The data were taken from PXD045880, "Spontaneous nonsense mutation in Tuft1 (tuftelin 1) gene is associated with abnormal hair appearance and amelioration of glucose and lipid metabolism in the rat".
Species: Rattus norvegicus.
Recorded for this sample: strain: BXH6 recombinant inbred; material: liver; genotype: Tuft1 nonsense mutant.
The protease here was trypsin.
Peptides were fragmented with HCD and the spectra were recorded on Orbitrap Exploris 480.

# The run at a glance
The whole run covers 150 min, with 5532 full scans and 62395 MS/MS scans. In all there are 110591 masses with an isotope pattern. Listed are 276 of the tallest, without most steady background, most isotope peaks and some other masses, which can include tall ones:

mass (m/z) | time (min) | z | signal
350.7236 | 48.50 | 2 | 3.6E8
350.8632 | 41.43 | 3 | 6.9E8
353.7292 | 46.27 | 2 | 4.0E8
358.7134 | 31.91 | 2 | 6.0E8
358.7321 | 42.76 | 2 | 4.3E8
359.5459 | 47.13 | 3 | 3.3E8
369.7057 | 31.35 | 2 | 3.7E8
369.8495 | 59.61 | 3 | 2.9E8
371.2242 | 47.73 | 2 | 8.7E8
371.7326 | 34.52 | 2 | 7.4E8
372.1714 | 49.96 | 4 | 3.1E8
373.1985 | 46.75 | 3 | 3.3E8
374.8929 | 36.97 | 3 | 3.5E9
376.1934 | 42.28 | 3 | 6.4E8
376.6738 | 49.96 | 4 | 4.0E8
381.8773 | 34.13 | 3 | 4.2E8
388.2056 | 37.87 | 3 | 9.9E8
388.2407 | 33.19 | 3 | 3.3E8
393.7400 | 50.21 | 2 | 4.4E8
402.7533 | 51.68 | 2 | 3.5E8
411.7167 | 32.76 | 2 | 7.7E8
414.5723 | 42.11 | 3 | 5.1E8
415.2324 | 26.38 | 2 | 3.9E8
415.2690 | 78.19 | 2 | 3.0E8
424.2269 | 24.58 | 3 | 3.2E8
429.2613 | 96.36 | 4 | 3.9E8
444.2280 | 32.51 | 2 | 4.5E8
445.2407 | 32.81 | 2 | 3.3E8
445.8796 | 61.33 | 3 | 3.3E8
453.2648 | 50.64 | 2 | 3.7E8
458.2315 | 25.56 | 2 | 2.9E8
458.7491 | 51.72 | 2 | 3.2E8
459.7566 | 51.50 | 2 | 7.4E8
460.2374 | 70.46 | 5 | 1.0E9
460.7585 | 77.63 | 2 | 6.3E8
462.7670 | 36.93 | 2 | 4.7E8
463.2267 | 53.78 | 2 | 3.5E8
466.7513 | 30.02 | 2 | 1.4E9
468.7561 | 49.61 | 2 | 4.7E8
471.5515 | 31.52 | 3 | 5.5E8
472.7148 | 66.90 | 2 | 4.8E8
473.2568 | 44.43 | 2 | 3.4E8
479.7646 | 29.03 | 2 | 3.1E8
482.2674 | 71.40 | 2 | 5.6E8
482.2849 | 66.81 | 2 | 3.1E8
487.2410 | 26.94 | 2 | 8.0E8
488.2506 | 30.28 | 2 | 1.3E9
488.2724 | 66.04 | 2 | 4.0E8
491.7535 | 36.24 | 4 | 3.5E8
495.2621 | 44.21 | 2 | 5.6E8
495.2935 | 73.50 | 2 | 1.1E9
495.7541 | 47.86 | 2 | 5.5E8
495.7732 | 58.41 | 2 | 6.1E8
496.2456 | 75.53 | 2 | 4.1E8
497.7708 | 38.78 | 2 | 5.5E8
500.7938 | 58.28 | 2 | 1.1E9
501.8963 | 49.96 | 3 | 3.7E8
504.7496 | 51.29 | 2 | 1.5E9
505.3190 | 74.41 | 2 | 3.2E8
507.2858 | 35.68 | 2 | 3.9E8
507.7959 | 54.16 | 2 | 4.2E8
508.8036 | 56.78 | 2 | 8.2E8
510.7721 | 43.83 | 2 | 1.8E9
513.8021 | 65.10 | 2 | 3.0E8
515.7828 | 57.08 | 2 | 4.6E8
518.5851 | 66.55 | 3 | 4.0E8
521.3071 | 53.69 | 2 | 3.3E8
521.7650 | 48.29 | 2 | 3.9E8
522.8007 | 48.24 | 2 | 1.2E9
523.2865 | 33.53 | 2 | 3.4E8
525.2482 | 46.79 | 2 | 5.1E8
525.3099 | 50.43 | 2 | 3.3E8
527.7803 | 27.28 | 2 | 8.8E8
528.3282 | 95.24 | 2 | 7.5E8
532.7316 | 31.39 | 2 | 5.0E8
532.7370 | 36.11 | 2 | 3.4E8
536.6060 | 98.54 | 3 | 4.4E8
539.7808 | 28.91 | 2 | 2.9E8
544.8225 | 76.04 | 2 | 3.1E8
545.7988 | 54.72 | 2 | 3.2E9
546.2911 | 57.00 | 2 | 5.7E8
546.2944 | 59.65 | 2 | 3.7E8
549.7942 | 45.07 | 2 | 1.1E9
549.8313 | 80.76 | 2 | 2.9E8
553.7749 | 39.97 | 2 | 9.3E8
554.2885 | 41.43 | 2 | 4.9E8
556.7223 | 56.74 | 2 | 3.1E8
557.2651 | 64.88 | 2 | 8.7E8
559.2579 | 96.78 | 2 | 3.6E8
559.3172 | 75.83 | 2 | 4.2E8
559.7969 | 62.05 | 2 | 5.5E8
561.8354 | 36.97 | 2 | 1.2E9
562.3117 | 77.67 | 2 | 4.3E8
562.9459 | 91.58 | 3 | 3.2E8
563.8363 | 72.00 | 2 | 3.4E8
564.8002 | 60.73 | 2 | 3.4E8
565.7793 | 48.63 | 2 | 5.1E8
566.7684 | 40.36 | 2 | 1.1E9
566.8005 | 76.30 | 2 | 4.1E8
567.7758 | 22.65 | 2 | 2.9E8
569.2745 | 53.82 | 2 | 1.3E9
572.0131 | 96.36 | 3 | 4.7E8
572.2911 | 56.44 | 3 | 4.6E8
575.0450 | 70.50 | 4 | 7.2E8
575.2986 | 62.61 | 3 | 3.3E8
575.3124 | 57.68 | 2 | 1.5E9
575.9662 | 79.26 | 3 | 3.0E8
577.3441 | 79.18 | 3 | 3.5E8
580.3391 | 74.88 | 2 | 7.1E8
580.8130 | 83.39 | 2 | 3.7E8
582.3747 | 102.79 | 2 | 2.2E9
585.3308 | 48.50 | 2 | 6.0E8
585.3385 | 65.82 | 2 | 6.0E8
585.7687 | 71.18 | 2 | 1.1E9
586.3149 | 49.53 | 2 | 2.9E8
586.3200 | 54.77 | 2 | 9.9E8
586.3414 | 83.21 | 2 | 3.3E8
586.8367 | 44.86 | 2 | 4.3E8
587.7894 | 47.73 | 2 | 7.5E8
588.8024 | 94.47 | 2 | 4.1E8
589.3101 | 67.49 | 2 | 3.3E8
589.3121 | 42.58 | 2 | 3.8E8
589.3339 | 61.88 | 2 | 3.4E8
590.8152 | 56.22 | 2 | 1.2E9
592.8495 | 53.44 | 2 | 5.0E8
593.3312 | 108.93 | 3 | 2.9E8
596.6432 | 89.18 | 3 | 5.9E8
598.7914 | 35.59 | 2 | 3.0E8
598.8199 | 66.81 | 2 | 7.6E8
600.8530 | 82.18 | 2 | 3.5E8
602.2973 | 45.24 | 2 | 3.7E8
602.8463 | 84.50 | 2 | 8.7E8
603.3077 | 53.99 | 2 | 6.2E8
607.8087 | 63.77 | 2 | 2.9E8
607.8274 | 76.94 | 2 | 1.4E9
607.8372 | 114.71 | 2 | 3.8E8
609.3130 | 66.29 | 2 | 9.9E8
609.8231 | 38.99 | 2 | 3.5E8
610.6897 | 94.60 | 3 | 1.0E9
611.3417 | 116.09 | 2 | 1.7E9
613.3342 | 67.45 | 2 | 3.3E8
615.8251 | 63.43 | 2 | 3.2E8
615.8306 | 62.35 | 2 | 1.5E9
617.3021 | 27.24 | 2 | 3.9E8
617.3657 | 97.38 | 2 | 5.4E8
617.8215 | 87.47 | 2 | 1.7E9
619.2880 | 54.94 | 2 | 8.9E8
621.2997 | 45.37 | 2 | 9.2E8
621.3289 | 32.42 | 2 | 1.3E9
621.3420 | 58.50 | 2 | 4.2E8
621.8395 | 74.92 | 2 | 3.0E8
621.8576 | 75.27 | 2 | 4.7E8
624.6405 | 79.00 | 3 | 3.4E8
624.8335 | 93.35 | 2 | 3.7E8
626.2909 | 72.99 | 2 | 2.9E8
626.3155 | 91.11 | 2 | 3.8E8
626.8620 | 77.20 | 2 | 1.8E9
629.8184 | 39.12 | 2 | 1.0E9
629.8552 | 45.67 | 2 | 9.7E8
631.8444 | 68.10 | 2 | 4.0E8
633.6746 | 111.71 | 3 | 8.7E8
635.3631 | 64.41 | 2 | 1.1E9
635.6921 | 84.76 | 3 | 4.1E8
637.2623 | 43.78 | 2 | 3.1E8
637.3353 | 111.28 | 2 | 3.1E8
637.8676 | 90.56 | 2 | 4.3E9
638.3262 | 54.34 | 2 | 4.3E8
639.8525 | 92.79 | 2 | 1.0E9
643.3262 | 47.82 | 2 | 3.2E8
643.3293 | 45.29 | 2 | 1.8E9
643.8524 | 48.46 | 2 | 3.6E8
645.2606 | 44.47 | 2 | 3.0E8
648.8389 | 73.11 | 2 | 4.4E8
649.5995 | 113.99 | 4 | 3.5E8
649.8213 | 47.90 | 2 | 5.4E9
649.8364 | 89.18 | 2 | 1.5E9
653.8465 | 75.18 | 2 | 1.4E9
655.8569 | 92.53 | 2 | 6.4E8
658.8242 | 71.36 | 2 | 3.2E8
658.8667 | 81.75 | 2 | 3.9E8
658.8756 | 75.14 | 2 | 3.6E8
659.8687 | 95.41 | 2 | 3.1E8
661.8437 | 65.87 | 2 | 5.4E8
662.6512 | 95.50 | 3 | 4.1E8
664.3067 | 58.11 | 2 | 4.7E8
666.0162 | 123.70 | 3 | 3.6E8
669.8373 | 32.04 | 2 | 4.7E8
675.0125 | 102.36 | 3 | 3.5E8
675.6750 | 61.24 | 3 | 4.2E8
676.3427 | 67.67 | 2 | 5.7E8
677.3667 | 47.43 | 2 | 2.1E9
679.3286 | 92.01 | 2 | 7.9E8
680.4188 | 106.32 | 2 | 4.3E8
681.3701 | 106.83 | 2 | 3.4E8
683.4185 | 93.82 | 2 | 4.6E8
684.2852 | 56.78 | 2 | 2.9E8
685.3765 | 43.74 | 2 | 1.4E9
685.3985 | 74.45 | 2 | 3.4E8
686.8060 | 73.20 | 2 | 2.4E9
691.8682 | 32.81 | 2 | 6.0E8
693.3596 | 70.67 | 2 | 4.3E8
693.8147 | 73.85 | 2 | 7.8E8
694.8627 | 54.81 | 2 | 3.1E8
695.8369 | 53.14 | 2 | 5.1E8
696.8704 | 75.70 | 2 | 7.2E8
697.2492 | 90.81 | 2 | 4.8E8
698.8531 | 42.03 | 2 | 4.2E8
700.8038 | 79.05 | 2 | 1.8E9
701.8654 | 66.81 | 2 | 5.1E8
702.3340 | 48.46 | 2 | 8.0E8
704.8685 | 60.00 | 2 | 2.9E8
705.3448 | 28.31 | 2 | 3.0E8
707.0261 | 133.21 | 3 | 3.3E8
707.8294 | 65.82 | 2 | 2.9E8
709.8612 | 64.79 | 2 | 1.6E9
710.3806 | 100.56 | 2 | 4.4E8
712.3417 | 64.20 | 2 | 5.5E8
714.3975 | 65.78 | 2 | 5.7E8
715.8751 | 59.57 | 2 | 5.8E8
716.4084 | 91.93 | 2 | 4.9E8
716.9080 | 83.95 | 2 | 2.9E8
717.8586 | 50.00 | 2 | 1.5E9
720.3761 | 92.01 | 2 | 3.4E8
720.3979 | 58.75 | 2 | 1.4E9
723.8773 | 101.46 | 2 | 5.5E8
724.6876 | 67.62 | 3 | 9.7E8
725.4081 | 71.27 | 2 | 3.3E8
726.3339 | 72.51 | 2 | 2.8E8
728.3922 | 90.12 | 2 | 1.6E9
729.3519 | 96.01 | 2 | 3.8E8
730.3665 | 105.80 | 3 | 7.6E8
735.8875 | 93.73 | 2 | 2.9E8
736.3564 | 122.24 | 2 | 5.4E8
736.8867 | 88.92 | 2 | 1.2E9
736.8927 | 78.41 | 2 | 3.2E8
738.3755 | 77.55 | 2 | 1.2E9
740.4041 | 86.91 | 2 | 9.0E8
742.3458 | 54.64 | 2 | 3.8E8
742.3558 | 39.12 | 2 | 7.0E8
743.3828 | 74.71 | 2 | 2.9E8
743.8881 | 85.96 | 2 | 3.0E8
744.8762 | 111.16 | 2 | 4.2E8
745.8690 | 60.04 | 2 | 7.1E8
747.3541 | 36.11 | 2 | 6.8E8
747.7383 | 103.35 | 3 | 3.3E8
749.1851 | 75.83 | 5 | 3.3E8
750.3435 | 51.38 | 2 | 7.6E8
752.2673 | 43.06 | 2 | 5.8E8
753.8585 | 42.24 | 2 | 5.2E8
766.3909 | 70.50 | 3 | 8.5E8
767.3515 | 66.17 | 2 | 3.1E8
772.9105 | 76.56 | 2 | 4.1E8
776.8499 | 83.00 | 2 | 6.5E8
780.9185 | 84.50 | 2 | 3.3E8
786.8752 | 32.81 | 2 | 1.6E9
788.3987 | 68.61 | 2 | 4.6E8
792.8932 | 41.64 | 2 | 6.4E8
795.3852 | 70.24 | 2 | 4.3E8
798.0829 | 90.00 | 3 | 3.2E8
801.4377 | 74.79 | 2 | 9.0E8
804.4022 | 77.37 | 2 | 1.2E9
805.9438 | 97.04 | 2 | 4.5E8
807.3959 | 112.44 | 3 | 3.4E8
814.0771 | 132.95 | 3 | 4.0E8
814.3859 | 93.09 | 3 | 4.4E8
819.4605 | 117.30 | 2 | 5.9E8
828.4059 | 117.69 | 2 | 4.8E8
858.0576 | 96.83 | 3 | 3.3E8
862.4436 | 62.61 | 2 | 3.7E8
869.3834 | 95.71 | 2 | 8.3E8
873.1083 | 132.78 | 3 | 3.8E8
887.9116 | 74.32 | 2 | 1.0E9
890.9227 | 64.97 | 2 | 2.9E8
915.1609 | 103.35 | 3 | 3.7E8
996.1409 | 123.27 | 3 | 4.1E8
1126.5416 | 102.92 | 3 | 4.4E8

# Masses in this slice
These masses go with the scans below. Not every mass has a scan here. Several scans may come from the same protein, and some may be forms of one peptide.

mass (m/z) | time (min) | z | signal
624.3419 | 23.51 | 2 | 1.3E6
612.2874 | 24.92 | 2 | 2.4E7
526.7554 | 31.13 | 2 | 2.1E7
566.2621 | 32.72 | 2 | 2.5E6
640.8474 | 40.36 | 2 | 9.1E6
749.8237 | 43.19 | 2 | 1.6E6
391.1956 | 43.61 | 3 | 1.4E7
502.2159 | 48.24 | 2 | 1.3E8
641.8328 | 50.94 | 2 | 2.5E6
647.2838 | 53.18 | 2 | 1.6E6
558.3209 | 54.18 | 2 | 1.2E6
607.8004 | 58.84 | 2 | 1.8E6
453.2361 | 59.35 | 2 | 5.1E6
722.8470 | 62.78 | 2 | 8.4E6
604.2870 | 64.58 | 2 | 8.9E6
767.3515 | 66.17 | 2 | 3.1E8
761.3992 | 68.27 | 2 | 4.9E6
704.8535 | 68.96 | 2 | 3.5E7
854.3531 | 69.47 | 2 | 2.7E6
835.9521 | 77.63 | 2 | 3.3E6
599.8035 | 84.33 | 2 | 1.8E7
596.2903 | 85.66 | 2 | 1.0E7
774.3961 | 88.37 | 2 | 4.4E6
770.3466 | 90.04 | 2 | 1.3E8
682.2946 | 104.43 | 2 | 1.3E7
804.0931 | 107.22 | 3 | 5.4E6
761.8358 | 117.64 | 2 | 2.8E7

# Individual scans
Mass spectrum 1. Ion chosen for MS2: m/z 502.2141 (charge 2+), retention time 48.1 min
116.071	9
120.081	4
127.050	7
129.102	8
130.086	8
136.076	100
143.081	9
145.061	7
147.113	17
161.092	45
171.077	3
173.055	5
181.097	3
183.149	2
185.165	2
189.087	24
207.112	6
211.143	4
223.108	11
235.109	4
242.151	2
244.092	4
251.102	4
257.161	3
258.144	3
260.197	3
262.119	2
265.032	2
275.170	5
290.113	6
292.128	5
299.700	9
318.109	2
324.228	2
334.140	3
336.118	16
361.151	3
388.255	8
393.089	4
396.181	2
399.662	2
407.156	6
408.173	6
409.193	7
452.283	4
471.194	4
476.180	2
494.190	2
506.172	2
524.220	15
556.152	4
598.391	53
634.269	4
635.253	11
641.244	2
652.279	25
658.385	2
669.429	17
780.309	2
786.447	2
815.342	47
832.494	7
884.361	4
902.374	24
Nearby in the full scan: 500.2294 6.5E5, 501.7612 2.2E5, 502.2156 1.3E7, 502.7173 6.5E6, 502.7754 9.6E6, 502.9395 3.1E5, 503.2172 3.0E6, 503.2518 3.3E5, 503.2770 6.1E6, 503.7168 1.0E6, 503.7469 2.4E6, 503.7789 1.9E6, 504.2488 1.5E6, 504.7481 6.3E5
Identified fragments:
129.102,y1-H2O
130.086,y1-NH3
136.076,Y immonium
147.113,y1
161.092,a2
171.077,b2-H2O
189.087,b2
223.108,int SY-CO
244.092,int QD
251.102,int SY
260.197,y2
265.032,int DC[+45.9877]
292.128,int YQ
334.140,b3-H2O
393.089,int QDC[+45.9877]
399.662,y6-NH3++
407.156,int YQD
408.173,y6++
409.193,y3
494.190,int SYQD
506.172,int QDC[+45.9877]I
524.220,y4
556.152,int YQDC[+45.9877]
634.269,y5-H2O
635.253,y5-NH3
652.279,y5
815.342,y6
884.361,y7-H2O
902.374,y7
Suggested sequence: TSYQDC[+45.9877]IK [secure, 99%]
From: Serotransferrin (Tf, P12346)

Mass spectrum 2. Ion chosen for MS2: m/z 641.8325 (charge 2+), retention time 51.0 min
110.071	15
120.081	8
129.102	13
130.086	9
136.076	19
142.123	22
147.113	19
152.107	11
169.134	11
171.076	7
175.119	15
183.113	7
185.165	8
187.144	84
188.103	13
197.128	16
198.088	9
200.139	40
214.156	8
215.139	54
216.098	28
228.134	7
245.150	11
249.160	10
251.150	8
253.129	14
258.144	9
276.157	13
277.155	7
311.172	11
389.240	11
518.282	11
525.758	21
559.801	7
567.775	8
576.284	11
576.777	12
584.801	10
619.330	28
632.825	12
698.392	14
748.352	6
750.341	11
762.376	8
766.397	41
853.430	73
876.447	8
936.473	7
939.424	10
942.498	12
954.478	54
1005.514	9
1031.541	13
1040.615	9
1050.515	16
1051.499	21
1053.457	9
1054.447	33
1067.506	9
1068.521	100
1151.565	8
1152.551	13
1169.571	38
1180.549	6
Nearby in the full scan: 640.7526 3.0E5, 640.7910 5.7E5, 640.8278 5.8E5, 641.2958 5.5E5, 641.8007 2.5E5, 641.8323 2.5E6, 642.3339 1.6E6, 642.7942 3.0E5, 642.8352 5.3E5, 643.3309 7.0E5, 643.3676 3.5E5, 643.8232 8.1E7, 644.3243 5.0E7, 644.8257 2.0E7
Identified fragments:
120.081,F immonium
129.102,y1-H2O
130.086,y1-NH3
147.113,y1
187.144,a2
188.103,int TN-CO
197.128,b2-H2O
198.088,int TN-H2O
215.139,b2
216.098,int TN
258.144,y2-H2O
276.157,y2
311.172,b3-H2O
389.240,y3
518.282,y4
525.758,y9-H2O++
576.284,y10-H2O++
576.777,y10-NH3++
619.330,y5
632.825,prec-H2O++
748.352,b7-NH3
766.397,y6
853.430,y7
936.473,y8-H2O
954.478,y8
1050.515,y9-H2O
1051.499,y9-NH3
1068.521,y9
1151.565,y10-H2O
1152.551,y10-NH3
1169.571,y10
Suggested sequence: LTNTSFTEIEK [secure, 99%]
From: ADP-ribosylation factor GTPase-activating protein 3 (Arfgap3, Q4KLN7)

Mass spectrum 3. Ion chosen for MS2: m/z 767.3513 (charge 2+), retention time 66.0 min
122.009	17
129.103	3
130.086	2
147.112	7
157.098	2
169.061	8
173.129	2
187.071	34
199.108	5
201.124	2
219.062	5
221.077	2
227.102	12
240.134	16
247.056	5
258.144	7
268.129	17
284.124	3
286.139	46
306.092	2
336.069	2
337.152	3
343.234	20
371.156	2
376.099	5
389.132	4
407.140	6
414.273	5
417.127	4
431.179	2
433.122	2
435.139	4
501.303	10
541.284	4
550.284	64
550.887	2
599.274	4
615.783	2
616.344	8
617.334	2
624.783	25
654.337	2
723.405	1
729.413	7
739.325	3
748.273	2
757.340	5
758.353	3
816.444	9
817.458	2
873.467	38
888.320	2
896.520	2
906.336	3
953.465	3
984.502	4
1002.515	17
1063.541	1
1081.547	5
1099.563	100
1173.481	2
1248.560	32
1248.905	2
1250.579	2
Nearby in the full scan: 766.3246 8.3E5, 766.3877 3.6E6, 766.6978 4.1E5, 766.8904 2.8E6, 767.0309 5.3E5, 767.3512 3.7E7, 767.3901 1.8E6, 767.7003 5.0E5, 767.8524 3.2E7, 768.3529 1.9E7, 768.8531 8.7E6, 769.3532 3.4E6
Identified fragments:
129.103,y1-H2O
130.086,y1-NH3
147.112,y1
157.098,int GV
169.061,b2-H2O
173.129,int SI-CO
187.071,b2
199.108,int PE-CO
201.124,int SI
219.062,int C[+45.9877]P-CO
227.102,int PE
247.056,int C[+45.9877]P
258.144,a3
268.129,b3-H2O
284.124,int PEG
286.139,b3
306.092,int GVC[+45.9877]
343.234,y3
371.156,int PEGS
376.099,int C[+45.9877]PE
407.140,a4
414.273,y4
417.127,b4-H2O
433.122,int C[+45.9877]PEG
435.139,b4
501.303,y5
541.284,y11-H2O++
550.284,y11++
615.783,y12-H2O++
624.783,y12++
729.413,y7
816.444,y8
873.467,y9
984.502,y10-H2O
1002.515,y10
1081.547,y11-H2O
1099.563,y11
1248.560,y12
Suggested sequence: EGVC[+45.9877]PEGSIDSAPVK [secure, 99%]
From: Serotransferrin (Tf, P12346)

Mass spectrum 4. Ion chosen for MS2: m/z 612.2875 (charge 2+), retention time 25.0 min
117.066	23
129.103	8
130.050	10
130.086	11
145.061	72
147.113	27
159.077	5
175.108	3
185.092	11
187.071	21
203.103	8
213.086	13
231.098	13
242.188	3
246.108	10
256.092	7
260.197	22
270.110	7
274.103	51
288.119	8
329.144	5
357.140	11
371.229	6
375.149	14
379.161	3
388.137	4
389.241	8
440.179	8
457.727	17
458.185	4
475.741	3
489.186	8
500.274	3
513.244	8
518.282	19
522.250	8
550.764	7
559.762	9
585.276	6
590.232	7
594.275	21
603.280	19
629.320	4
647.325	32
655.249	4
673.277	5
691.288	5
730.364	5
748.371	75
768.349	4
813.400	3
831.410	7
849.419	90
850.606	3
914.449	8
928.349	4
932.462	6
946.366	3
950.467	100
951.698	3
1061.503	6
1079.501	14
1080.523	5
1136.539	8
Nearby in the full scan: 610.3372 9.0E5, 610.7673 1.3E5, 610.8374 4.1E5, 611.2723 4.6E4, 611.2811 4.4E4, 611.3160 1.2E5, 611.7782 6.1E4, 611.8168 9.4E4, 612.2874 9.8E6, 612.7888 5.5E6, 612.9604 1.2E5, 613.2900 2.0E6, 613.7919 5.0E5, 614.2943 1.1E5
Identified fragments:
117.066,a2
129.103,y1-H2O
130.086,y1-NH3
145.061,b2
147.113,y1
159.077,int GE-CO
175.108,int TT-CO
185.092,int TT-H2O
187.071,int GE
203.103,int TT
213.086,int ET-H2O
231.098,int ET
242.188,y2-H2O
246.108,a3
256.092,b3-H2O
260.197,y2
270.110,int GET-H2O
274.103,b3
288.119,int GET
357.140,b4-H2O
371.229,y3-H2O
375.149,b4
388.137,int EEE
389.241,y3
458.185,b5-H2O
475.741,y8++
489.186,int TEEE
500.274,y4-H2O
518.282,y4
559.762,y10-H2O++
603.280,prec-H2O++
647.325,y5
730.364,y6-H2O
748.371,y6
831.410,y7-H2O
849.419,y7
932.462,y8-H2O
946.366,b9-H2O
950.467,y8
1061.503,y9-H2O
1079.501,y9
1136.539,y10
Suggested sequence: SGETTTEEEIK [secure, 99%]
From: Medium-chain acyl-CoA ligase ACSF2, mitochondrial (Acsf2, Q499N5)

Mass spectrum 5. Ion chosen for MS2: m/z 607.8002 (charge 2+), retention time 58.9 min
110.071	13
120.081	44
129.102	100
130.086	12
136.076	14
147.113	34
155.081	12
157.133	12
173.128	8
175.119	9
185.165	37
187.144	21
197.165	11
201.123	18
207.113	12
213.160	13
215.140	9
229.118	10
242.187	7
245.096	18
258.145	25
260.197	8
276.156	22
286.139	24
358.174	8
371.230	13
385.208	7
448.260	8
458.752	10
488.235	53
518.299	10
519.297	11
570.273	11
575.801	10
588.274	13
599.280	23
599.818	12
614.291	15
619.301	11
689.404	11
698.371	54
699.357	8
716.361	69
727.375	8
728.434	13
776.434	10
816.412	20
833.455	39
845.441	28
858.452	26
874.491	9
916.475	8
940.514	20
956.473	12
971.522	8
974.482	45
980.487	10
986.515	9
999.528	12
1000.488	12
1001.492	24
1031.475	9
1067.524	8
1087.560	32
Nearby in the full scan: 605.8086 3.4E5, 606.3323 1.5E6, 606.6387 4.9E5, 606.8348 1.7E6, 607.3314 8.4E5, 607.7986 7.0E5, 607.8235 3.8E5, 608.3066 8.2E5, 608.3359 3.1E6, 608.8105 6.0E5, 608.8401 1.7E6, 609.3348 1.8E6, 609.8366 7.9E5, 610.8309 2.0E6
Identified fragments:
120.081,F immonium
129.102,y1-H2O
130.086,y1-NH3
147.113,y1
207.113,a2
242.187,y2-H2O
258.145,int SAV
260.197,y2
448.260,y4
519.297,y5
575.801,prec-CH4SO++
599.280,prec-NH3++
689.404,y7
776.434,y8
833.455,y9
980.487,y10
1067.524,y11
Suggested sequence: FSM[+15.9949]GSAVAGMLK [secure, 99%]
From: Complex I assembly factor ACAD9, mitochondrial (Acad9, B1WC61)

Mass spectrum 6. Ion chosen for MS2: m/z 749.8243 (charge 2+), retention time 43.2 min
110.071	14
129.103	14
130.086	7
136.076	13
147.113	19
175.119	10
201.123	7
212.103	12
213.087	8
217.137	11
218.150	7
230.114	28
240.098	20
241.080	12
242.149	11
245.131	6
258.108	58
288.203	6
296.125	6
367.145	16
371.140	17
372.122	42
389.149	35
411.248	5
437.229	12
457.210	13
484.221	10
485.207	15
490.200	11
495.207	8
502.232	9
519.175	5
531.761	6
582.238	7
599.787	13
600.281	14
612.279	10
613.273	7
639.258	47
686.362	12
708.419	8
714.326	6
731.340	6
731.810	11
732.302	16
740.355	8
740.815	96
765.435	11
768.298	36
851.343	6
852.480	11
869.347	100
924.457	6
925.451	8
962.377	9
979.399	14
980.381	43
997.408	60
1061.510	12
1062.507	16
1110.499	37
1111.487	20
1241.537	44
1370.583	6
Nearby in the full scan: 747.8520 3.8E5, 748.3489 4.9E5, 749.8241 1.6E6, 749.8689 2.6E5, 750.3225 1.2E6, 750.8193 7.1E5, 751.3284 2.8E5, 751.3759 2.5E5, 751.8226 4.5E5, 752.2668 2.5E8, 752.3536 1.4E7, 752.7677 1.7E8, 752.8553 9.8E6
Identified fragments:
129.103,y1-H2O
130.086,y1-NH3
147.113,y1
201.123,y2-NH3
217.137,int ML-CO
218.150,y2
230.114,a2
240.098,b2-H2O
241.080,b2-NH3
242.149,int LQ
245.131,int ML
258.108,b2
367.145,y3
371.140,b3-H2O
372.122,b3-NH3
389.149,b3
484.221,b4-H2O
485.207,b4-NH3
490.200,y9-H2O++
495.207,y4
502.232,b4
582.238,y5
612.279,b5-H2O
613.273,b5-NH3
639.258,y6
731.340,b6
740.815,prec-H2O++
768.298,y7
851.343,y8-H2O
869.347,y8
979.399,y9-H2O
980.381,y9-NH3
997.408,y9
1110.499,y10
1241.537,y11
1370.583,y12
Suggested sequence: QEMLQTEGSQC[+45.9877]AK [secure, 99%]
From: V-type proton ATPase subunit H (Atp6v1h, A0A8I6ACJ2)

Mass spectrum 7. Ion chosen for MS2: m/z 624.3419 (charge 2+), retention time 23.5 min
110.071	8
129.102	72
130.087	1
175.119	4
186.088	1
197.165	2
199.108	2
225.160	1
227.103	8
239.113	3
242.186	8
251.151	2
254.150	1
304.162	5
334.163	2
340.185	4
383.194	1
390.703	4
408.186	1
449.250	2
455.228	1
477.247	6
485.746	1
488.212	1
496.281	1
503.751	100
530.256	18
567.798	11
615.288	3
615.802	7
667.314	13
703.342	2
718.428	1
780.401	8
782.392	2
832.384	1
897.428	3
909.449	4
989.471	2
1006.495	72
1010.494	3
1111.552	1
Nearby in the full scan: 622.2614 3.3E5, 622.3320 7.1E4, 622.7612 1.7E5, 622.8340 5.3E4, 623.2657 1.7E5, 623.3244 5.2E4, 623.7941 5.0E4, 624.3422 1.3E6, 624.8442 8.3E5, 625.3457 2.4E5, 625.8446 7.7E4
Identified fragments:
110.071,H immonium
175.119,y1
199.108,int PE-CO
225.160,b2-NH3
227.103,int PE
242.186,b2
251.151,int IH
304.162,y2
334.163,y5++
340.185,int PEI
390.703,y6++
455.228,y7++
477.247,int PEIH
503.751,y8++
530.256,y4
567.798,y9++
667.314,y5
703.342,int PEIHPE
718.428,b6
780.401,y6
909.449,y7
989.471,y8-NH3
1006.495,y8
Suggested sequence: IKPEIHPEER [secure, 99%]
From: Cold shock domain-containing protein E1 (Csde1, P18395)

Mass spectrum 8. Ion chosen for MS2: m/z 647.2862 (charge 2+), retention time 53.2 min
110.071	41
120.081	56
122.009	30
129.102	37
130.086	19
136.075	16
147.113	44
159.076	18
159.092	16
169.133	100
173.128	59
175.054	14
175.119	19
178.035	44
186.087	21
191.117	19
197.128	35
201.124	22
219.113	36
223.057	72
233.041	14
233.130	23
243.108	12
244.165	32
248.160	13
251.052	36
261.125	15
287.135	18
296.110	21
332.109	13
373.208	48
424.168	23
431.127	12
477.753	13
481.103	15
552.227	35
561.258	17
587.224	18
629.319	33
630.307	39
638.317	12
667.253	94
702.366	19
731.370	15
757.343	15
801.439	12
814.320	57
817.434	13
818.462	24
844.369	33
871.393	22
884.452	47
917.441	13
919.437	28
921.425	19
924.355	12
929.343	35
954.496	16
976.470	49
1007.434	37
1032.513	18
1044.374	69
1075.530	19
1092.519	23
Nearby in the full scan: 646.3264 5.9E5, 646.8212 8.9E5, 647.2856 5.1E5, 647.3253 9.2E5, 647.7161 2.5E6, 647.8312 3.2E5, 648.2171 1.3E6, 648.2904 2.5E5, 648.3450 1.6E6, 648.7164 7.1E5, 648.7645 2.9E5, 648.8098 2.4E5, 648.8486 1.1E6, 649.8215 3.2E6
Identified fragments:
129.102,y1-H2O
130.086,y1-NH3
136.075,Y immonium
147.113,y1
159.076,b2
201.124,y2-NH3
287.135,b3
424.168,y4
757.343,y7
844.369,y8
1007.434,y9
Suggested sequence: TGQYSGIYGC[+45.9877]AK [probable, 90%]
From: Mitochondrial adenyl nucleotide antiporter SLC25A24 (Slc25a24, B1WC67)

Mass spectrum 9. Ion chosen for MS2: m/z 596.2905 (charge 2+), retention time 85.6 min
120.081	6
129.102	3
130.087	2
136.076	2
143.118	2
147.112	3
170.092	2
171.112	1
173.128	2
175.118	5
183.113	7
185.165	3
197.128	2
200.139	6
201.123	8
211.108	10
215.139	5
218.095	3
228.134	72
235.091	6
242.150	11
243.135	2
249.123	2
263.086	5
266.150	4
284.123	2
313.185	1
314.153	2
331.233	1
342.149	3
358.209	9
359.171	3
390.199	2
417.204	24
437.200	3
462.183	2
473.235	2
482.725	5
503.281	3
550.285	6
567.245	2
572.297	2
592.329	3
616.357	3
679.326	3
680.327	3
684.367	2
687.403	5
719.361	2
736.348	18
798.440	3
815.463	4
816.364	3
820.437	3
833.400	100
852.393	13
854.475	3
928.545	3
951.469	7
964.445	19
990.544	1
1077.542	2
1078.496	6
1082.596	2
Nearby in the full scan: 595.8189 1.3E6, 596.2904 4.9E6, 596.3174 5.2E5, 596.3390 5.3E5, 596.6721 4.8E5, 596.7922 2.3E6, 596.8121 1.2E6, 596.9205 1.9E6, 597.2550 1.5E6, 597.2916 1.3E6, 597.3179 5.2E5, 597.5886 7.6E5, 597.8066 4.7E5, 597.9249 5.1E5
Identified fragments:
175.118,y1
200.139,a2
211.108,b2-NH3
215.139,int EL-CO
228.134,b2
235.091,int LC[+45.9877]-CO
243.135,int EL
263.086,int LC[+45.9877]
284.123,int PGE
342.149,b3-NH3
359.171,b3
417.204,y7++
437.200,y3
482.725,y8++
550.285,y4
679.326,y5
736.348,y6
833.400,y7
964.445,y8
Suggested sequence: LNMPGELC[+45.9877]IR [secure, 99%]
From: Medium-chain acyl-CoA ligase ACSF2, mitochondrial (Acsf2, Q499N5)

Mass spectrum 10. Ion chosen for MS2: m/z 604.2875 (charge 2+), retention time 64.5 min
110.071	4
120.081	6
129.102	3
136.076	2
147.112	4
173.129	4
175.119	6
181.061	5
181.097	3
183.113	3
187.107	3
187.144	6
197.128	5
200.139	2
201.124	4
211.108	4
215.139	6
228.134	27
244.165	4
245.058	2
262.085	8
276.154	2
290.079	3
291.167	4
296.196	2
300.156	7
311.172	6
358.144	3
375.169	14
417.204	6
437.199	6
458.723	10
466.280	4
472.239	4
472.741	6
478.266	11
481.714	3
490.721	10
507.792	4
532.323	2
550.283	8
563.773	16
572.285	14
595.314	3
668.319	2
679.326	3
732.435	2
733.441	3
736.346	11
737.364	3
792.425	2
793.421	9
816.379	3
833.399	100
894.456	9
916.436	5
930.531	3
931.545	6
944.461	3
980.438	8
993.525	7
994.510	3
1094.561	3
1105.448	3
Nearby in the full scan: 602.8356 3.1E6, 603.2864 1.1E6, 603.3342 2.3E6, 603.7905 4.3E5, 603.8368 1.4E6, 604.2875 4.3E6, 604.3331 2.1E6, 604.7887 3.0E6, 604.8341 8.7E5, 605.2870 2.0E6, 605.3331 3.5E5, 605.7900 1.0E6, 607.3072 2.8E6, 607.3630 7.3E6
Compared with scan 9, this peptide measures about 15.99 Da heavier. Shared peaks include that scan's b2, y1, y3, y4, y5, y6, y7 and y7++. Shifted by that mass, divided by the ion's charge: scan 9's b3 to 375.169, y8 to 980.438, y8++ to 490.721.
Identified fragments:
175.119,y1
200.139,a2
211.108,b2-NH3
228.134,b2
262.085,int NM[+15.9949]
300.156,int GEL
311.172,b3-CH4SO
358.144,b3-NH3
375.169,b3
417.204,y7++
437.199,y3
458.723,y8-CH4SO++
481.714,y8-H2O++
490.721,y8++
550.283,y4
572.285,prec-CH4SO++
679.326,y5
736.346,y6
816.379,y7-NH3
833.399,y7
916.436,y8-CH4SO
980.438,y8
Suggested sequence: LNM[+15.9949]PGELC[+45.9877]IR [secure, 99%]
From: Medium-chain acyl-CoA ligase ACSF2, mitochondrial (Acsf2, Q499N5)

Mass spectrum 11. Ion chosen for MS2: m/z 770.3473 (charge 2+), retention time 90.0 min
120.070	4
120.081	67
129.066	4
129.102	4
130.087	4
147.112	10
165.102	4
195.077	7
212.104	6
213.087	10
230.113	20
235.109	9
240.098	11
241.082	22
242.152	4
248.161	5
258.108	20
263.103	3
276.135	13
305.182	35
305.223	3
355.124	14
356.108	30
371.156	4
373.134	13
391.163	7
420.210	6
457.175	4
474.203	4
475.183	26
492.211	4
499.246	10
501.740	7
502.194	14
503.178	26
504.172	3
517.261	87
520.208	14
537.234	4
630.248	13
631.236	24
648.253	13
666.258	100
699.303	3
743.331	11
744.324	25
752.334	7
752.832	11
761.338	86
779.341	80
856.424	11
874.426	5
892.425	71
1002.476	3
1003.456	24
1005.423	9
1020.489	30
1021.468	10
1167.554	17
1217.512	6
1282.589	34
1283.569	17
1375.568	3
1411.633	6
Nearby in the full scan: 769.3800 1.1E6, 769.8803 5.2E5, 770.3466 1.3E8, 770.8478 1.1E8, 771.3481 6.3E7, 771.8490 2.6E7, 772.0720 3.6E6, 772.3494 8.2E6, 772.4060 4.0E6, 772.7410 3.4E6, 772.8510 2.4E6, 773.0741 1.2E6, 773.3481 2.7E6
Identified fragments:
120.081,F immonium
129.102,y1-H2O
130.087,y1-NH3
147.112,y1
213.087,int PD
230.113,a2
235.109,int DF-CO
240.098,b2-H2O
241.082,b2-NH3
248.161,y2
258.108,b2
263.103,int DF
276.135,int FQ
305.182,y3
355.124,b3-H2O
356.108,b3-NH3
371.156,int PDGT
373.134,b3
391.163,int DFQ
420.210,y4
492.211,a4
499.246,y5-H2O
501.740,y9-H2O++
502.194,b4-H2O
503.178,b4-NH3
517.261,y5
520.208,b4
630.248,b5-H2O
631.236,b5-NH3
648.253,b5
666.258,y6
743.331,b6-H2O
744.324,b6-NH3
761.338,b6
779.341,y7
856.424,b7-H2O
874.426,b7
892.425,y8
1002.476,y9-H2O
1003.456,y9-NH3
1005.423,b8-H2O
1020.489,y9
1167.554,y10
1217.512,b10-H2O
1282.589,y11
1375.568,b12-H2O
1411.633,y12
Suggested sequence: QEDFQLLC[+45.9877]PDGTK [secure, 99%]
From: Serotransferrin (Tf, P12346)

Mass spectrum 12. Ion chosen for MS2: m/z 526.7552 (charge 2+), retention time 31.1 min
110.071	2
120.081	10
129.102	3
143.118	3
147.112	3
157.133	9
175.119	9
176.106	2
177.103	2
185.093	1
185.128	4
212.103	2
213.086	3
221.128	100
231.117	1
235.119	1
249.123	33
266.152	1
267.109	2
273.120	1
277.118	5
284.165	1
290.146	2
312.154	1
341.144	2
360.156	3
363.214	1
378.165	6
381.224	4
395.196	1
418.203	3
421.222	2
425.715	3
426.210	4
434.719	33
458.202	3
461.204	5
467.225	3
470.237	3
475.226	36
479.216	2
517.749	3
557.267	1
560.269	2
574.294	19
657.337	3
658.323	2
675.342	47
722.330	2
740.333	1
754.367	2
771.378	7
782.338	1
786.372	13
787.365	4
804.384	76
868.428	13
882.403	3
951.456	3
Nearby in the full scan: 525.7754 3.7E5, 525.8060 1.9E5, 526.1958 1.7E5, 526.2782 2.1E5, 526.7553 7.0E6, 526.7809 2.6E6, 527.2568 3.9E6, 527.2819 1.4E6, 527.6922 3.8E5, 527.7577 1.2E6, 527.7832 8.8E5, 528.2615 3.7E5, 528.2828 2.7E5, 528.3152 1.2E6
Identified fragments:
120.081,F immonium
175.119,y1
221.128,a2
249.123,b2
273.120,y2-NH3
277.118,int FE
290.146,y2
360.156,b3-H2O
378.165,b3
418.203,y3
458.202,y4-NH3
461.204,b4-H2O
467.225,y8-H2O++
475.226,y4
479.216,b4
517.749,prec-H2O++
557.267,y5-NH3
560.269,b5-H2O
574.294,y5
657.337,y6-H2O
675.342,y6
786.372,y7-H2O
787.365,y7-NH3
804.384,y7
951.456,y8
Suggested sequence: TFETVGQDR [secure, 99%]
From: Medium-chain acyl-CoA ligase ACSF2, mitochondrial (Acsf2, Q499N5)

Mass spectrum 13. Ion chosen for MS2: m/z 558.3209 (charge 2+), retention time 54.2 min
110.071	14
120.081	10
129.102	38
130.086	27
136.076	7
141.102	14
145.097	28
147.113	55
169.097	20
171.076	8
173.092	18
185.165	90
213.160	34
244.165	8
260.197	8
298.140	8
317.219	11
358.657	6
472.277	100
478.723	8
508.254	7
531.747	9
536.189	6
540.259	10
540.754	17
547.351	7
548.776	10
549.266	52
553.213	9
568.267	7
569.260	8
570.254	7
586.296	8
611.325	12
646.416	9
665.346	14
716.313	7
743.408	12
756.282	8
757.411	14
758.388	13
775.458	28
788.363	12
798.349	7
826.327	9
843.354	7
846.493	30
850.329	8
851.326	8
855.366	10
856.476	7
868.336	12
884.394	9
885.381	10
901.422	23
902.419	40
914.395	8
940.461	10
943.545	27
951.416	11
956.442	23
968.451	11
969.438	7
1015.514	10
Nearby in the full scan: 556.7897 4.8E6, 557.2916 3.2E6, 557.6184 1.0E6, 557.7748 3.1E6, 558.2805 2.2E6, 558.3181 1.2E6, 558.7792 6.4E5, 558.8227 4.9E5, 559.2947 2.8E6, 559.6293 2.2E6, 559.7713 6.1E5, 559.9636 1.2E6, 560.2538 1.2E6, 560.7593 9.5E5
Identified fragments:
129.102,y1-H2O
130.086,y1-NH3
145.097,a2
147.113,y1
173.092,b2
260.197,y2
298.140,int PAE
472.277,y9++
547.351,y5
646.416,y6
775.458,y7
846.493,y8
943.545,y9
Suggested sequence: TAPAEVSSIIK [secure, 99%]
From: ADP-ribosylation factor GTPase-activating protein 3 (Arfgap3, Q4KLN7)

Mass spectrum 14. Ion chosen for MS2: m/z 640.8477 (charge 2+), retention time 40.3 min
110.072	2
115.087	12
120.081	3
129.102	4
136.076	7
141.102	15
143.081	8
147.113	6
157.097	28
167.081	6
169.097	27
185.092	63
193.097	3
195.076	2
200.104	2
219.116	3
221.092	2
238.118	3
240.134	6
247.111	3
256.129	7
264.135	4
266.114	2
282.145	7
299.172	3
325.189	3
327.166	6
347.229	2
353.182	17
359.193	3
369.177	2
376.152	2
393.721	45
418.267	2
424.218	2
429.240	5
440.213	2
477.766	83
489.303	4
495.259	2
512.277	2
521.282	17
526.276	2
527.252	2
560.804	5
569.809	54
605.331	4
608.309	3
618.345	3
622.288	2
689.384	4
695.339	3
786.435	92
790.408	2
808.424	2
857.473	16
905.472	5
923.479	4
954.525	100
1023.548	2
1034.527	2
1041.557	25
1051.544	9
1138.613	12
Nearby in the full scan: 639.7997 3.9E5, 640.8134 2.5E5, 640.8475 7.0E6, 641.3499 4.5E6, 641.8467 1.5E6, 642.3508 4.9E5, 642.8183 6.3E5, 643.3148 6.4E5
Identified fragments:
115.087,a2
129.102,y1-H2O
141.102,int AP-CO
143.081,b2
147.113,y1
157.097,int PS-CO
167.081,int PS-H2O
169.097,int AP
185.092,int PS
238.118,int APS-H2O
240.134,b3
256.129,int APS
264.135,int PSP-H2O
282.145,int PSP
299.172,a4
327.166,b4
347.229,y3
353.182,int APSP
369.177,int APAE
393.721,y8++
418.267,y4
424.218,b5
429.240,y9++
440.213,int PAEAA
477.766,y10++
489.303,y5
495.259,b6
512.277,y11-H2O++
521.282,y11++
560.804,y12-H2O++
569.809,y12++
605.331,y13++
618.345,y6
689.384,y7
786.435,y8
857.473,y9
954.525,y10
1023.548,y11-H2O
1041.557,y11
1138.613,y12
Suggested sequence: AAPSPAPAEAASLK [secure, 99%]
From: BAG family molecular chaperone regulator 3 (Bag3, A6IA08)

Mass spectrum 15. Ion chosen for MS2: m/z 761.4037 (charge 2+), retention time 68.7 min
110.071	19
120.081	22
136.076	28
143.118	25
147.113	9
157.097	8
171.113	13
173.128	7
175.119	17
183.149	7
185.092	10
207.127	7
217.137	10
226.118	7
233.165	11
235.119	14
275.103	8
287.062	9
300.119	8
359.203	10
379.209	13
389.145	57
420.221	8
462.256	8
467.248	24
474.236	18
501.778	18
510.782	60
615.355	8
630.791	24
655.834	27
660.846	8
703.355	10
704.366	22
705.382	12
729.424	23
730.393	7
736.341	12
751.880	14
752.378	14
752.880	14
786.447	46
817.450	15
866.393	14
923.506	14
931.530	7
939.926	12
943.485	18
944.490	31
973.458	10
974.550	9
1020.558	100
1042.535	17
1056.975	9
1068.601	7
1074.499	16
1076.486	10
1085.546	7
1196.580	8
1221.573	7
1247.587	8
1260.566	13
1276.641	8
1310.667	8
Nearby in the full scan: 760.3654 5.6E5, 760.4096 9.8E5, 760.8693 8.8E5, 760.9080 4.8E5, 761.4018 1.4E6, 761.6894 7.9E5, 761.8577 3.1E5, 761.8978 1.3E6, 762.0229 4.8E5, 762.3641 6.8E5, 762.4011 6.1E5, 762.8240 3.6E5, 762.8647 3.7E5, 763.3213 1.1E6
Identified fragments:
110.071,H immonium
136.076,Y immonium
157.097,int VG
175.119,y1
235.119,int PH
275.103,b2
389.145,b3
420.221,y4
462.256,y9++
501.778,y10-H2O++
510.782,y10++
729.424,y7
736.341,b6
752.880,prec-NH3++
786.447,y8
923.506,y9
1020.558,y10
1085.546,b10-NH3
Suggested sequence: [-17.0265]-QYNIPHGPIVGSTR [probable, 90%]
From: Emd protein (Emd, A0A0G2KAZ3)

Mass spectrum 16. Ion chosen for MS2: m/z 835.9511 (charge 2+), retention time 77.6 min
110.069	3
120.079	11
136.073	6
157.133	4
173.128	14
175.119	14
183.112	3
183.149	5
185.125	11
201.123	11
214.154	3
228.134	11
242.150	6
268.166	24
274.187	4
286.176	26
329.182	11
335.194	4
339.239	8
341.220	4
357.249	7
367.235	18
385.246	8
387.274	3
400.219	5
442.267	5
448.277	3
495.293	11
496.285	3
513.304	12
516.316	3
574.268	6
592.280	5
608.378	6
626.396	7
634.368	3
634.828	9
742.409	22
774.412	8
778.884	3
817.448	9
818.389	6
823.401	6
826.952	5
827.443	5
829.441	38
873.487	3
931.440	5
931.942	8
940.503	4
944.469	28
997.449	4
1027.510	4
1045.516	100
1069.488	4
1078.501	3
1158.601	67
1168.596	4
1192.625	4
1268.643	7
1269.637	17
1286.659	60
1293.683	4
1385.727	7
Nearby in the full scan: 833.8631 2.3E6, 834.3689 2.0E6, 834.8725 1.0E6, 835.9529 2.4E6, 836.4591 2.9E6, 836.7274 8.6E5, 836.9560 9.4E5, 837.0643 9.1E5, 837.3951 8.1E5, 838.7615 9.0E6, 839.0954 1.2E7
Identified fragments:
157.133,a2
173.128,int TV-CO
175.119,y1
183.112,int TV-H2O
201.123,int TV
214.154,int QI-CO
228.134,int VQ
242.150,int QI
268.166,b3-H2O
274.187,y2
286.176,b3
329.182,int TVQ
341.220,int VQI
357.249,a4
367.235,b4-H2O
385.246,b4
387.274,y3
400.219,int ATVQ
442.267,int TVQI
495.293,b5-H2O
513.304,b5
516.316,y4
608.378,b6-H2O
634.828,y11-H2O++
742.409,y6
826.952,prec-H2O++
827.443,prec-NH3++
829.441,y7
944.469,y8
1027.510,y9-H2O
1045.516,y9
1158.601,y10
1268.643,y11-H2O
1269.637,y11-NH3
1286.659,y11
1385.727,y12
Suggested sequence: LATVQITDSPEEIVR [secure, 99%]
From: tryptophan--tRNA ligase (Wars2, F1M8H2)

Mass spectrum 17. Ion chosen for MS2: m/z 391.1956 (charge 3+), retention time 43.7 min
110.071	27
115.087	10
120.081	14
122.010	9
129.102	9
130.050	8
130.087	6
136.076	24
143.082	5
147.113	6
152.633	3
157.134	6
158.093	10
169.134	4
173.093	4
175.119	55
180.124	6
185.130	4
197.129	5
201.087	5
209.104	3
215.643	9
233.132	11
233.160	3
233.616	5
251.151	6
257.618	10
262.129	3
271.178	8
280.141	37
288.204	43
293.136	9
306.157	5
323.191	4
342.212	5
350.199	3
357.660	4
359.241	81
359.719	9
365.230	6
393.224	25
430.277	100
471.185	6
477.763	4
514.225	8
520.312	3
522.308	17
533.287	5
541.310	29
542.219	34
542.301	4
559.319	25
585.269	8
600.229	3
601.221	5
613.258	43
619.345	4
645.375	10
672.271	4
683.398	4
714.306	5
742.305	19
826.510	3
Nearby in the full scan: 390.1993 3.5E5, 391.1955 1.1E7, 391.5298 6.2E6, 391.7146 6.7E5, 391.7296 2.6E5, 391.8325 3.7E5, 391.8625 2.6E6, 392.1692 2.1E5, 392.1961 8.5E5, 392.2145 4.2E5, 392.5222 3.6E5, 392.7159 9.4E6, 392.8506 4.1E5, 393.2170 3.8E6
Identified fragments:
110.071,H immonium
115.087,a2
143.082,b2
157.134,int AL-CO
158.093,y1-NH3
173.093,int AE-CO
175.119,y1
180.124,y3++
185.130,int AL
201.087,int AE
209.104,int AH
215.643,y4++
251.151,int HL
262.129,b3-H2O
271.178,y2-NH3
280.141,b3
288.204,y2
342.212,y3-NH3
359.241,y3
365.230,a4
393.224,b4
430.277,y4
471.185,int AHLC[+45.9877]
514.225,a5
541.310,y5-H2O
542.219,b5
559.319,y5
613.258,b6
714.306,a7
742.305,b7
Suggested sequence: AAHLC[+45.9877]AEAALR [secure, 99%]
From: Proliferation-associated protein 2G4 (Pa2g4, Q6AYD3)

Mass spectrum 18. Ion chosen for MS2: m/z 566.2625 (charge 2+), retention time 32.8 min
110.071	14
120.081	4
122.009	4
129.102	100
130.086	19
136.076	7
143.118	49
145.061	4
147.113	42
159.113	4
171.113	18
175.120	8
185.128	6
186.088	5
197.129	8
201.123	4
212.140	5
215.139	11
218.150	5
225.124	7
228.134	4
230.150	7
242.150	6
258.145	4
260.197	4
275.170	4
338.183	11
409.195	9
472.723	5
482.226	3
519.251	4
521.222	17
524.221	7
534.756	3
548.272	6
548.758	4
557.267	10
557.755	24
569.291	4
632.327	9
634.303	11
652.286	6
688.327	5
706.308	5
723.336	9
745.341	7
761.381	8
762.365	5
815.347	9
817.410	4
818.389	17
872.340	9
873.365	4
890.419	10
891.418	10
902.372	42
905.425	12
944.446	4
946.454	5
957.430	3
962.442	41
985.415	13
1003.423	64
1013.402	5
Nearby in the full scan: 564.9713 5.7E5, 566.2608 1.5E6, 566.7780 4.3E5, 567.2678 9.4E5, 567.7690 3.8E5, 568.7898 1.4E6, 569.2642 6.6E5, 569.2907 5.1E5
Compared with scan 1, the neutral mass is about 128.10 Da heavier. Recurring here: scan 1's y1, y2, y3, y4, y5, y6 and y7.
Identified fragments:
129.102,y1-H2O
130.086,y1-NH3
136.076,Y immonium
147.113,y1
212.140,b2-H2O
230.150,b2
260.197,y2
409.195,y3
524.221,y4
557.267,prec-H2O++
557.755,prec-NH3++
652.286,y5
706.308,b6-NH3
723.336,b6
815.347,y6
872.340,b7
902.372,y7
985.415,b8
1003.423,y8
Suggested sequence: KTSYQDC[+45.9877]IK [secure, 99%]
From: Serotransferrin (Tf, P12346)

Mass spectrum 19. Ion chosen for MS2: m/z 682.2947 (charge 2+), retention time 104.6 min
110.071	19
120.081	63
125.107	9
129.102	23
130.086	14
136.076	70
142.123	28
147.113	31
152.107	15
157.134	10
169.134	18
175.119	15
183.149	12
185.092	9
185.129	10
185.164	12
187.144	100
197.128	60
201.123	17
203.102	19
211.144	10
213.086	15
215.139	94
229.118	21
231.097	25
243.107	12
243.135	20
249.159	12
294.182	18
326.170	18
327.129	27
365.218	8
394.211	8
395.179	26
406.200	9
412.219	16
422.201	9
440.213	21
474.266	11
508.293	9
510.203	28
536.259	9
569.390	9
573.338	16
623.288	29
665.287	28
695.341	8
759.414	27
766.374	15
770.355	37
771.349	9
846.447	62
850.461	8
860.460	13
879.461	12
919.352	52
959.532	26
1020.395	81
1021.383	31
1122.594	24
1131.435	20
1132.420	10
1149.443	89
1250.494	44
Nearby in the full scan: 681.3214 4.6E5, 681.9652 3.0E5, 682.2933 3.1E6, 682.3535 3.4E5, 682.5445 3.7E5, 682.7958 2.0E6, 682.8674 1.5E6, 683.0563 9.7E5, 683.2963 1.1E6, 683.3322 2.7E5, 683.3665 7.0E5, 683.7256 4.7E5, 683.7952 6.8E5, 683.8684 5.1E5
Identified fragments:
120.081,F immonium
129.102,y1-H2O
130.086,y1-NH3
147.113,y1
187.144,a2
197.128,b2-H2O
201.123,int LD-CO
203.102,int TE-CO
213.086,int TE-H2O
215.139,b2
229.118,int LD
231.097,int TE
326.170,b3-H2O
395.179,y3
510.203,y4
623.288,y5
770.355,y6
919.352,y7
1020.395,y8
1131.435,y9-H2O
1132.420,y9-NH3
1149.443,y9
1250.494,y10
Suggested sequence: LTETC[+45.9877]FLDC[+45.9877]VK [secure, 99%]
From: Mitochondrial import inner membrane translocase subunit Tim9 (Timm9, Q9WV97)
Looks chimeric with: ELYLSWVVEAR (2+), giving y1 175.119, b2 243.135, b3 406.200, y4 474.266, y5 573.338, y6 759.414, y7 846.447, y8 959.532, y9 1122.594

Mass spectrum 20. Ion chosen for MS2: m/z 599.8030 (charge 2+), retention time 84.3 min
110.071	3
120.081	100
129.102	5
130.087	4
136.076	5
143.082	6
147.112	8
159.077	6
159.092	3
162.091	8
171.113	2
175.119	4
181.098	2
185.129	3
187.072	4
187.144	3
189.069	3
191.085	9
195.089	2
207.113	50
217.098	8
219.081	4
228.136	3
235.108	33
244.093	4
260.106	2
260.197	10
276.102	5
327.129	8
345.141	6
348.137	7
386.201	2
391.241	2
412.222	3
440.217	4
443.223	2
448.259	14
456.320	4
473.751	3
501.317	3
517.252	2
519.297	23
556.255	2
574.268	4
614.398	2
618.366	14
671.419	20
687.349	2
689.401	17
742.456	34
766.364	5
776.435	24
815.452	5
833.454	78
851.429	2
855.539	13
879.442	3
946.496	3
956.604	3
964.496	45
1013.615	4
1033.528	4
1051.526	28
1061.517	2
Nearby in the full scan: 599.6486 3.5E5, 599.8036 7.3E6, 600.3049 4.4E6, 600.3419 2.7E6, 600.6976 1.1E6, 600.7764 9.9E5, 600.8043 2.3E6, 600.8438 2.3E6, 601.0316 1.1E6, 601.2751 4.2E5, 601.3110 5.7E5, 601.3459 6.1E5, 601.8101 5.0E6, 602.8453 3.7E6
Compared with scan 5, this peptide measures about 15.99 Da lighter. Shared peaks include scan 5's y1, y2, y4, y5, y7, y8 and y9. Moved by the same mass: scan 5's y10 to 964.496, y11 to 1051.526.
Identified fragments:
120.081,F immonium
129.102,y1-H2O
130.087,y1-NH3
147.112,y1
159.077,int SA
171.113,int AV
189.069,int MG
191.085,int SM-CO
207.113,a2
217.098,b2-H2O
219.081,int SM
228.136,int VAG
235.108,b2
260.106,int AGM
260.197,y2
276.102,int SMG
348.137,b3-H2O
391.241,y3
448.259,y4
473.751,y10-H2O++
519.297,y5
618.366,y6
689.401,y7
776.435,y8
815.452,y9-H2O
833.454,y9
964.496,y10
1051.526,y11
Suggested sequence: FSMGSAVAGMLK [secure, 99%]
From: Complex I assembly factor ACAD9, mitochondrial (Acad9, B1WC61)

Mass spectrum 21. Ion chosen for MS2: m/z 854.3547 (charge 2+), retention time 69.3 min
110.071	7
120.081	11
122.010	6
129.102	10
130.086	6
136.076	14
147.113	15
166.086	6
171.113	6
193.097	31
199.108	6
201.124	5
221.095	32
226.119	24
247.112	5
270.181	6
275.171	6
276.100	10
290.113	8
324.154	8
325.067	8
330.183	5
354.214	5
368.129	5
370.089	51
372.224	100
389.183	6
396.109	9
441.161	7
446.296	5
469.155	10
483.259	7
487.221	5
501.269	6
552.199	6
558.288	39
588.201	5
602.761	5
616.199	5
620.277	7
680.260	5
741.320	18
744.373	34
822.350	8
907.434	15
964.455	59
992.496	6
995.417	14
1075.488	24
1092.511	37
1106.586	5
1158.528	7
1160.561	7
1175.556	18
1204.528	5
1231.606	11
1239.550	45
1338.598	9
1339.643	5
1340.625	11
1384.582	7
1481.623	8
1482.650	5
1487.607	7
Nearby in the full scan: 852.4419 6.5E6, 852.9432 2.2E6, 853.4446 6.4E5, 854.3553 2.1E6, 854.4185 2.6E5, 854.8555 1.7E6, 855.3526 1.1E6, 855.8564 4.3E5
Identified fragments:
129.102,y1-H2O
130.086,y1-NH3
136.076,Y immonium
147.113,y1
193.097,a2
221.095,b2
226.119,int PQ
247.112,int VM[+15.9949]
275.171,y2
276.100,int M[+15.9949]Q
354.214,y3-H2O
370.089,b3
372.224,y3
396.109,int C[+45.9877]VM[+15.9949]
441.161,a4
469.155,b4
483.259,y4-H2O
501.269,y4
558.288,y5
588.201,a5
616.199,b5
620.277,y10++
744.373,y6
822.350,prec-CH4SO++
907.434,y7
964.455,y8
1075.488,y9-NH3
1092.511,y9
1175.556,y10-CH4SO
1239.550,y10
1338.598,y11
1487.607,y12
Suggested sequence: GYC[+45.9877]VM[+15.9949]QGYWGEPQK [secure, 99%]
From: Medium-chain acyl-CoA ligase ACSF2, mitochondrial (Acsf2, Q499N5)

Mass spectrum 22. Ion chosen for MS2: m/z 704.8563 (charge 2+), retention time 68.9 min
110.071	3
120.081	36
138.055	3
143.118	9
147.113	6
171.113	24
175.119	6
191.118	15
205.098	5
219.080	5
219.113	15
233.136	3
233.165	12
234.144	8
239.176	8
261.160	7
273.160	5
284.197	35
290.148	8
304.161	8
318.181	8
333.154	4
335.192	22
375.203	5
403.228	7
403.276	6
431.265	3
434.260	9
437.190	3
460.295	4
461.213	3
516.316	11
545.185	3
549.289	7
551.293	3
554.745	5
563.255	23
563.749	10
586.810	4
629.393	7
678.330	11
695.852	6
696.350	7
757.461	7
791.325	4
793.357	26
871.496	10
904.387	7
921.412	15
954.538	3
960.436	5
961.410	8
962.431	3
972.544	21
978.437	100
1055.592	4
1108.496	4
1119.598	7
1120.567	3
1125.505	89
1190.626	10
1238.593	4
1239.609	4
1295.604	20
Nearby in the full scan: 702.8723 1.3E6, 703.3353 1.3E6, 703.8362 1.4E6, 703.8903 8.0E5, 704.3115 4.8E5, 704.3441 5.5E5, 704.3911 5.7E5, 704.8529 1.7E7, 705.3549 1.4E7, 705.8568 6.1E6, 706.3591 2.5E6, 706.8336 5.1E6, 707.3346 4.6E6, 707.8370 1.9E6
Identified fragments:
120.081,F immonium
143.118,a2
147.113,y1
171.113,b2
205.098,int FG
233.165,int IF-CO
234.144,y2
261.160,int IF
284.197,b3
318.181,int GIF
333.154,int FGQ
335.192,y3
375.203,int GIFG
431.265,b4
434.260,y4
461.213,y8++
549.289,y5
554.745,y10-NH3++
563.255,y10++
678.330,y6
695.852,prec-H2O++
696.350,prec-H2O++ isotope
793.357,y7
904.387,y8-NH3
921.412,y8
961.410,y9-NH3
978.437,y9
1125.505,y10
1238.593,y11
1295.604,y12
Suggested sequence: IGIFGQDEDVTSK [secure, 99%]
From: Sarcoplasmic/endoplasmic reticulum calcium ATPase 2 (Atp2a2, P11507)
Looks chimeric with: AFAM[+15.9949]TNQILVER (2+), giving y1 175.119, b2 219.113, b3 290.148, y2 304.161, y3 403.228, y4 516.316, y5 629.393, y6 757.461, y7 871.496, y8 972.544, y10 1190.626

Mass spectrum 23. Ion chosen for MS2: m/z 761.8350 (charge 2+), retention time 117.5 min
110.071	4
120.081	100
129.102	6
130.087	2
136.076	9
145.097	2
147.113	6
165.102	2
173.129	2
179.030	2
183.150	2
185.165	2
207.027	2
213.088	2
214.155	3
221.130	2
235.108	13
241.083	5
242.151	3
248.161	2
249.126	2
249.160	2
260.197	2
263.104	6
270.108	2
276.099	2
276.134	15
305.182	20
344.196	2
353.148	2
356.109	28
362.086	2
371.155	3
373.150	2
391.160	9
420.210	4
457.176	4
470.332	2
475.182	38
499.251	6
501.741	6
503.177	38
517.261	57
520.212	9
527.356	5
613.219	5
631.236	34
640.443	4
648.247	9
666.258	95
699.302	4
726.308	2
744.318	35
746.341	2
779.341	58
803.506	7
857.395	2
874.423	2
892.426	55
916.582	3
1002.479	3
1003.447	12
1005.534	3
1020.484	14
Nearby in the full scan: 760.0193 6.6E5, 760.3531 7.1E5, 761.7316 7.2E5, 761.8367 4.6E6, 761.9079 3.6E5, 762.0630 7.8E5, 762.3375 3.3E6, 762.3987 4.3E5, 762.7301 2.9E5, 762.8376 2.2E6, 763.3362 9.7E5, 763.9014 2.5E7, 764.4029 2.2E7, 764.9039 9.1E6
Against scan 11, the neutral mass is about 17.02 Da lighter. The peaks in common include scan 11's y2, y3, y4, y5, y6, y7, y8 and y9. Moved by the same mass: scan 11's b2 to 241.083, b3 to 356.109, b4 to 503.177, b5 to 631.236, b6 to 744.318.
Identified fragments:
120.081,F immonium
129.102,y1-H2O
130.087,y1-NH3
147.113,y1
213.088,a2
214.155,int QL-CO
235.108,int DF-CO
241.083,b2
242.151,int QL
248.161,y2
263.104,int DF
270.108,int PDG
276.134,int FQ
305.182,y3
356.109,b3
362.086,int C[+45.9877]PD
371.155,int PDGT
391.160,int DFQ
420.210,y4
475.182,a4
499.251,y5-H2O
501.741,y9-H2O++
503.177,b4
517.261,y5
613.219,b5-H2O
631.236,b5
648.247,y6-H2O
666.258,y6
726.308,b6-H2O
744.318,b6
779.341,y7
874.423,y8-H2O
892.426,y8
1002.479,y9-H2O
1020.484,y9
Suggested sequence: [-17.0265]-QEDFQLLC[+45.9877]PDGTK [secure, 99%]
From: Serotransferrin (Tf, P12346)

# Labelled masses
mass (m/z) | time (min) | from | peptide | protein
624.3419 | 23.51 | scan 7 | IKPEIHPEER | Csde1
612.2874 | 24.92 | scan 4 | SGETTTEEEIK | Acsf2
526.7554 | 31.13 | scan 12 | TFETVGQDR | Acsf2
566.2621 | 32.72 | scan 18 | KTSYQDC[+45.9877]IK | Tf
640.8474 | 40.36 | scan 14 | AAPSPAPAEAASLK | Bag3
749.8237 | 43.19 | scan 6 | QEMLQTEGSQC[+45.9877]AK | Atp6v1h
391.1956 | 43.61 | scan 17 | AAHLC[+45.9877]AEAALR | Pa2g4
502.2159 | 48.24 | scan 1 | TSYQDC[+45.9877]IK | Tf
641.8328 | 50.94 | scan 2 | LTNTSFTEIEK | Arfgap3
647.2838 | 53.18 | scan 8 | TGQYSGIYGC[+45.9877]AK | Slc25a24
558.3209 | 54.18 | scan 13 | TAPAEVSSIIK | Arfgap3
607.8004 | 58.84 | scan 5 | FSM[+15.9949]GSAVAGMLK | Acad9
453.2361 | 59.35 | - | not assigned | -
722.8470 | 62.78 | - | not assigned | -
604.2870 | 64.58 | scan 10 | LNM[+15.9949]PGELC[+45.9877]IR | Acsf2
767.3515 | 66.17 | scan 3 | EGVC[+45.9877]PEGSIDSAPVK | Tf
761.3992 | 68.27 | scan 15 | [-17.0265]-QYNIPHGPIVGSTR | Emd
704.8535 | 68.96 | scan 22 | IGIFGQDEDVTSK | Atp2a2
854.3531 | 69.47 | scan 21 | GYC[+45.9877]VM[+15.9949]QGYWGEPQK | Acsf2
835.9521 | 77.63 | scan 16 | LATVQITDSPEEIVR | Wars2
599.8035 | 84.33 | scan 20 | FSMGSAVAGMLK | Acad9
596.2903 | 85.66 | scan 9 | LNMPGELC[+45.9877]IR | Acsf2
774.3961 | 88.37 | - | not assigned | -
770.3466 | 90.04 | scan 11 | QEDFQLLC[+45.9877]PDGTK | Tf
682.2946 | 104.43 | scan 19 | LTETC[+45.9877]FLDC[+45.9877]VK | Timm9
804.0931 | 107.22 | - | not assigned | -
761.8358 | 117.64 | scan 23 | [-17.0265]-QEDFQLLC[+45.9877]PDGTK | Tf

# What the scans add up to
- Scans 1, 3, 11, 18 and 23: 4 peptides of Serotransferrin (Tf, P12346). These scans cover residues 61-69, 347-361 and 575-587 of its 698 residues.
- Scans 2 and 13: 2 peptides of ADP-ribosylation factor GTPase-activating protein 3 (Arfgap3, Q4KLN7). These scans cover residues 206-216 and 238-248 of its 525 residues.
- Scans 4, 9, 10, 12 and 21: 4 peptides of Medium-chain acyl-CoA ligase ACSF2, mitochondrial (Acsf2, Q499N5). These scans cover residues 455-487 and 560-570 of its 615 residues.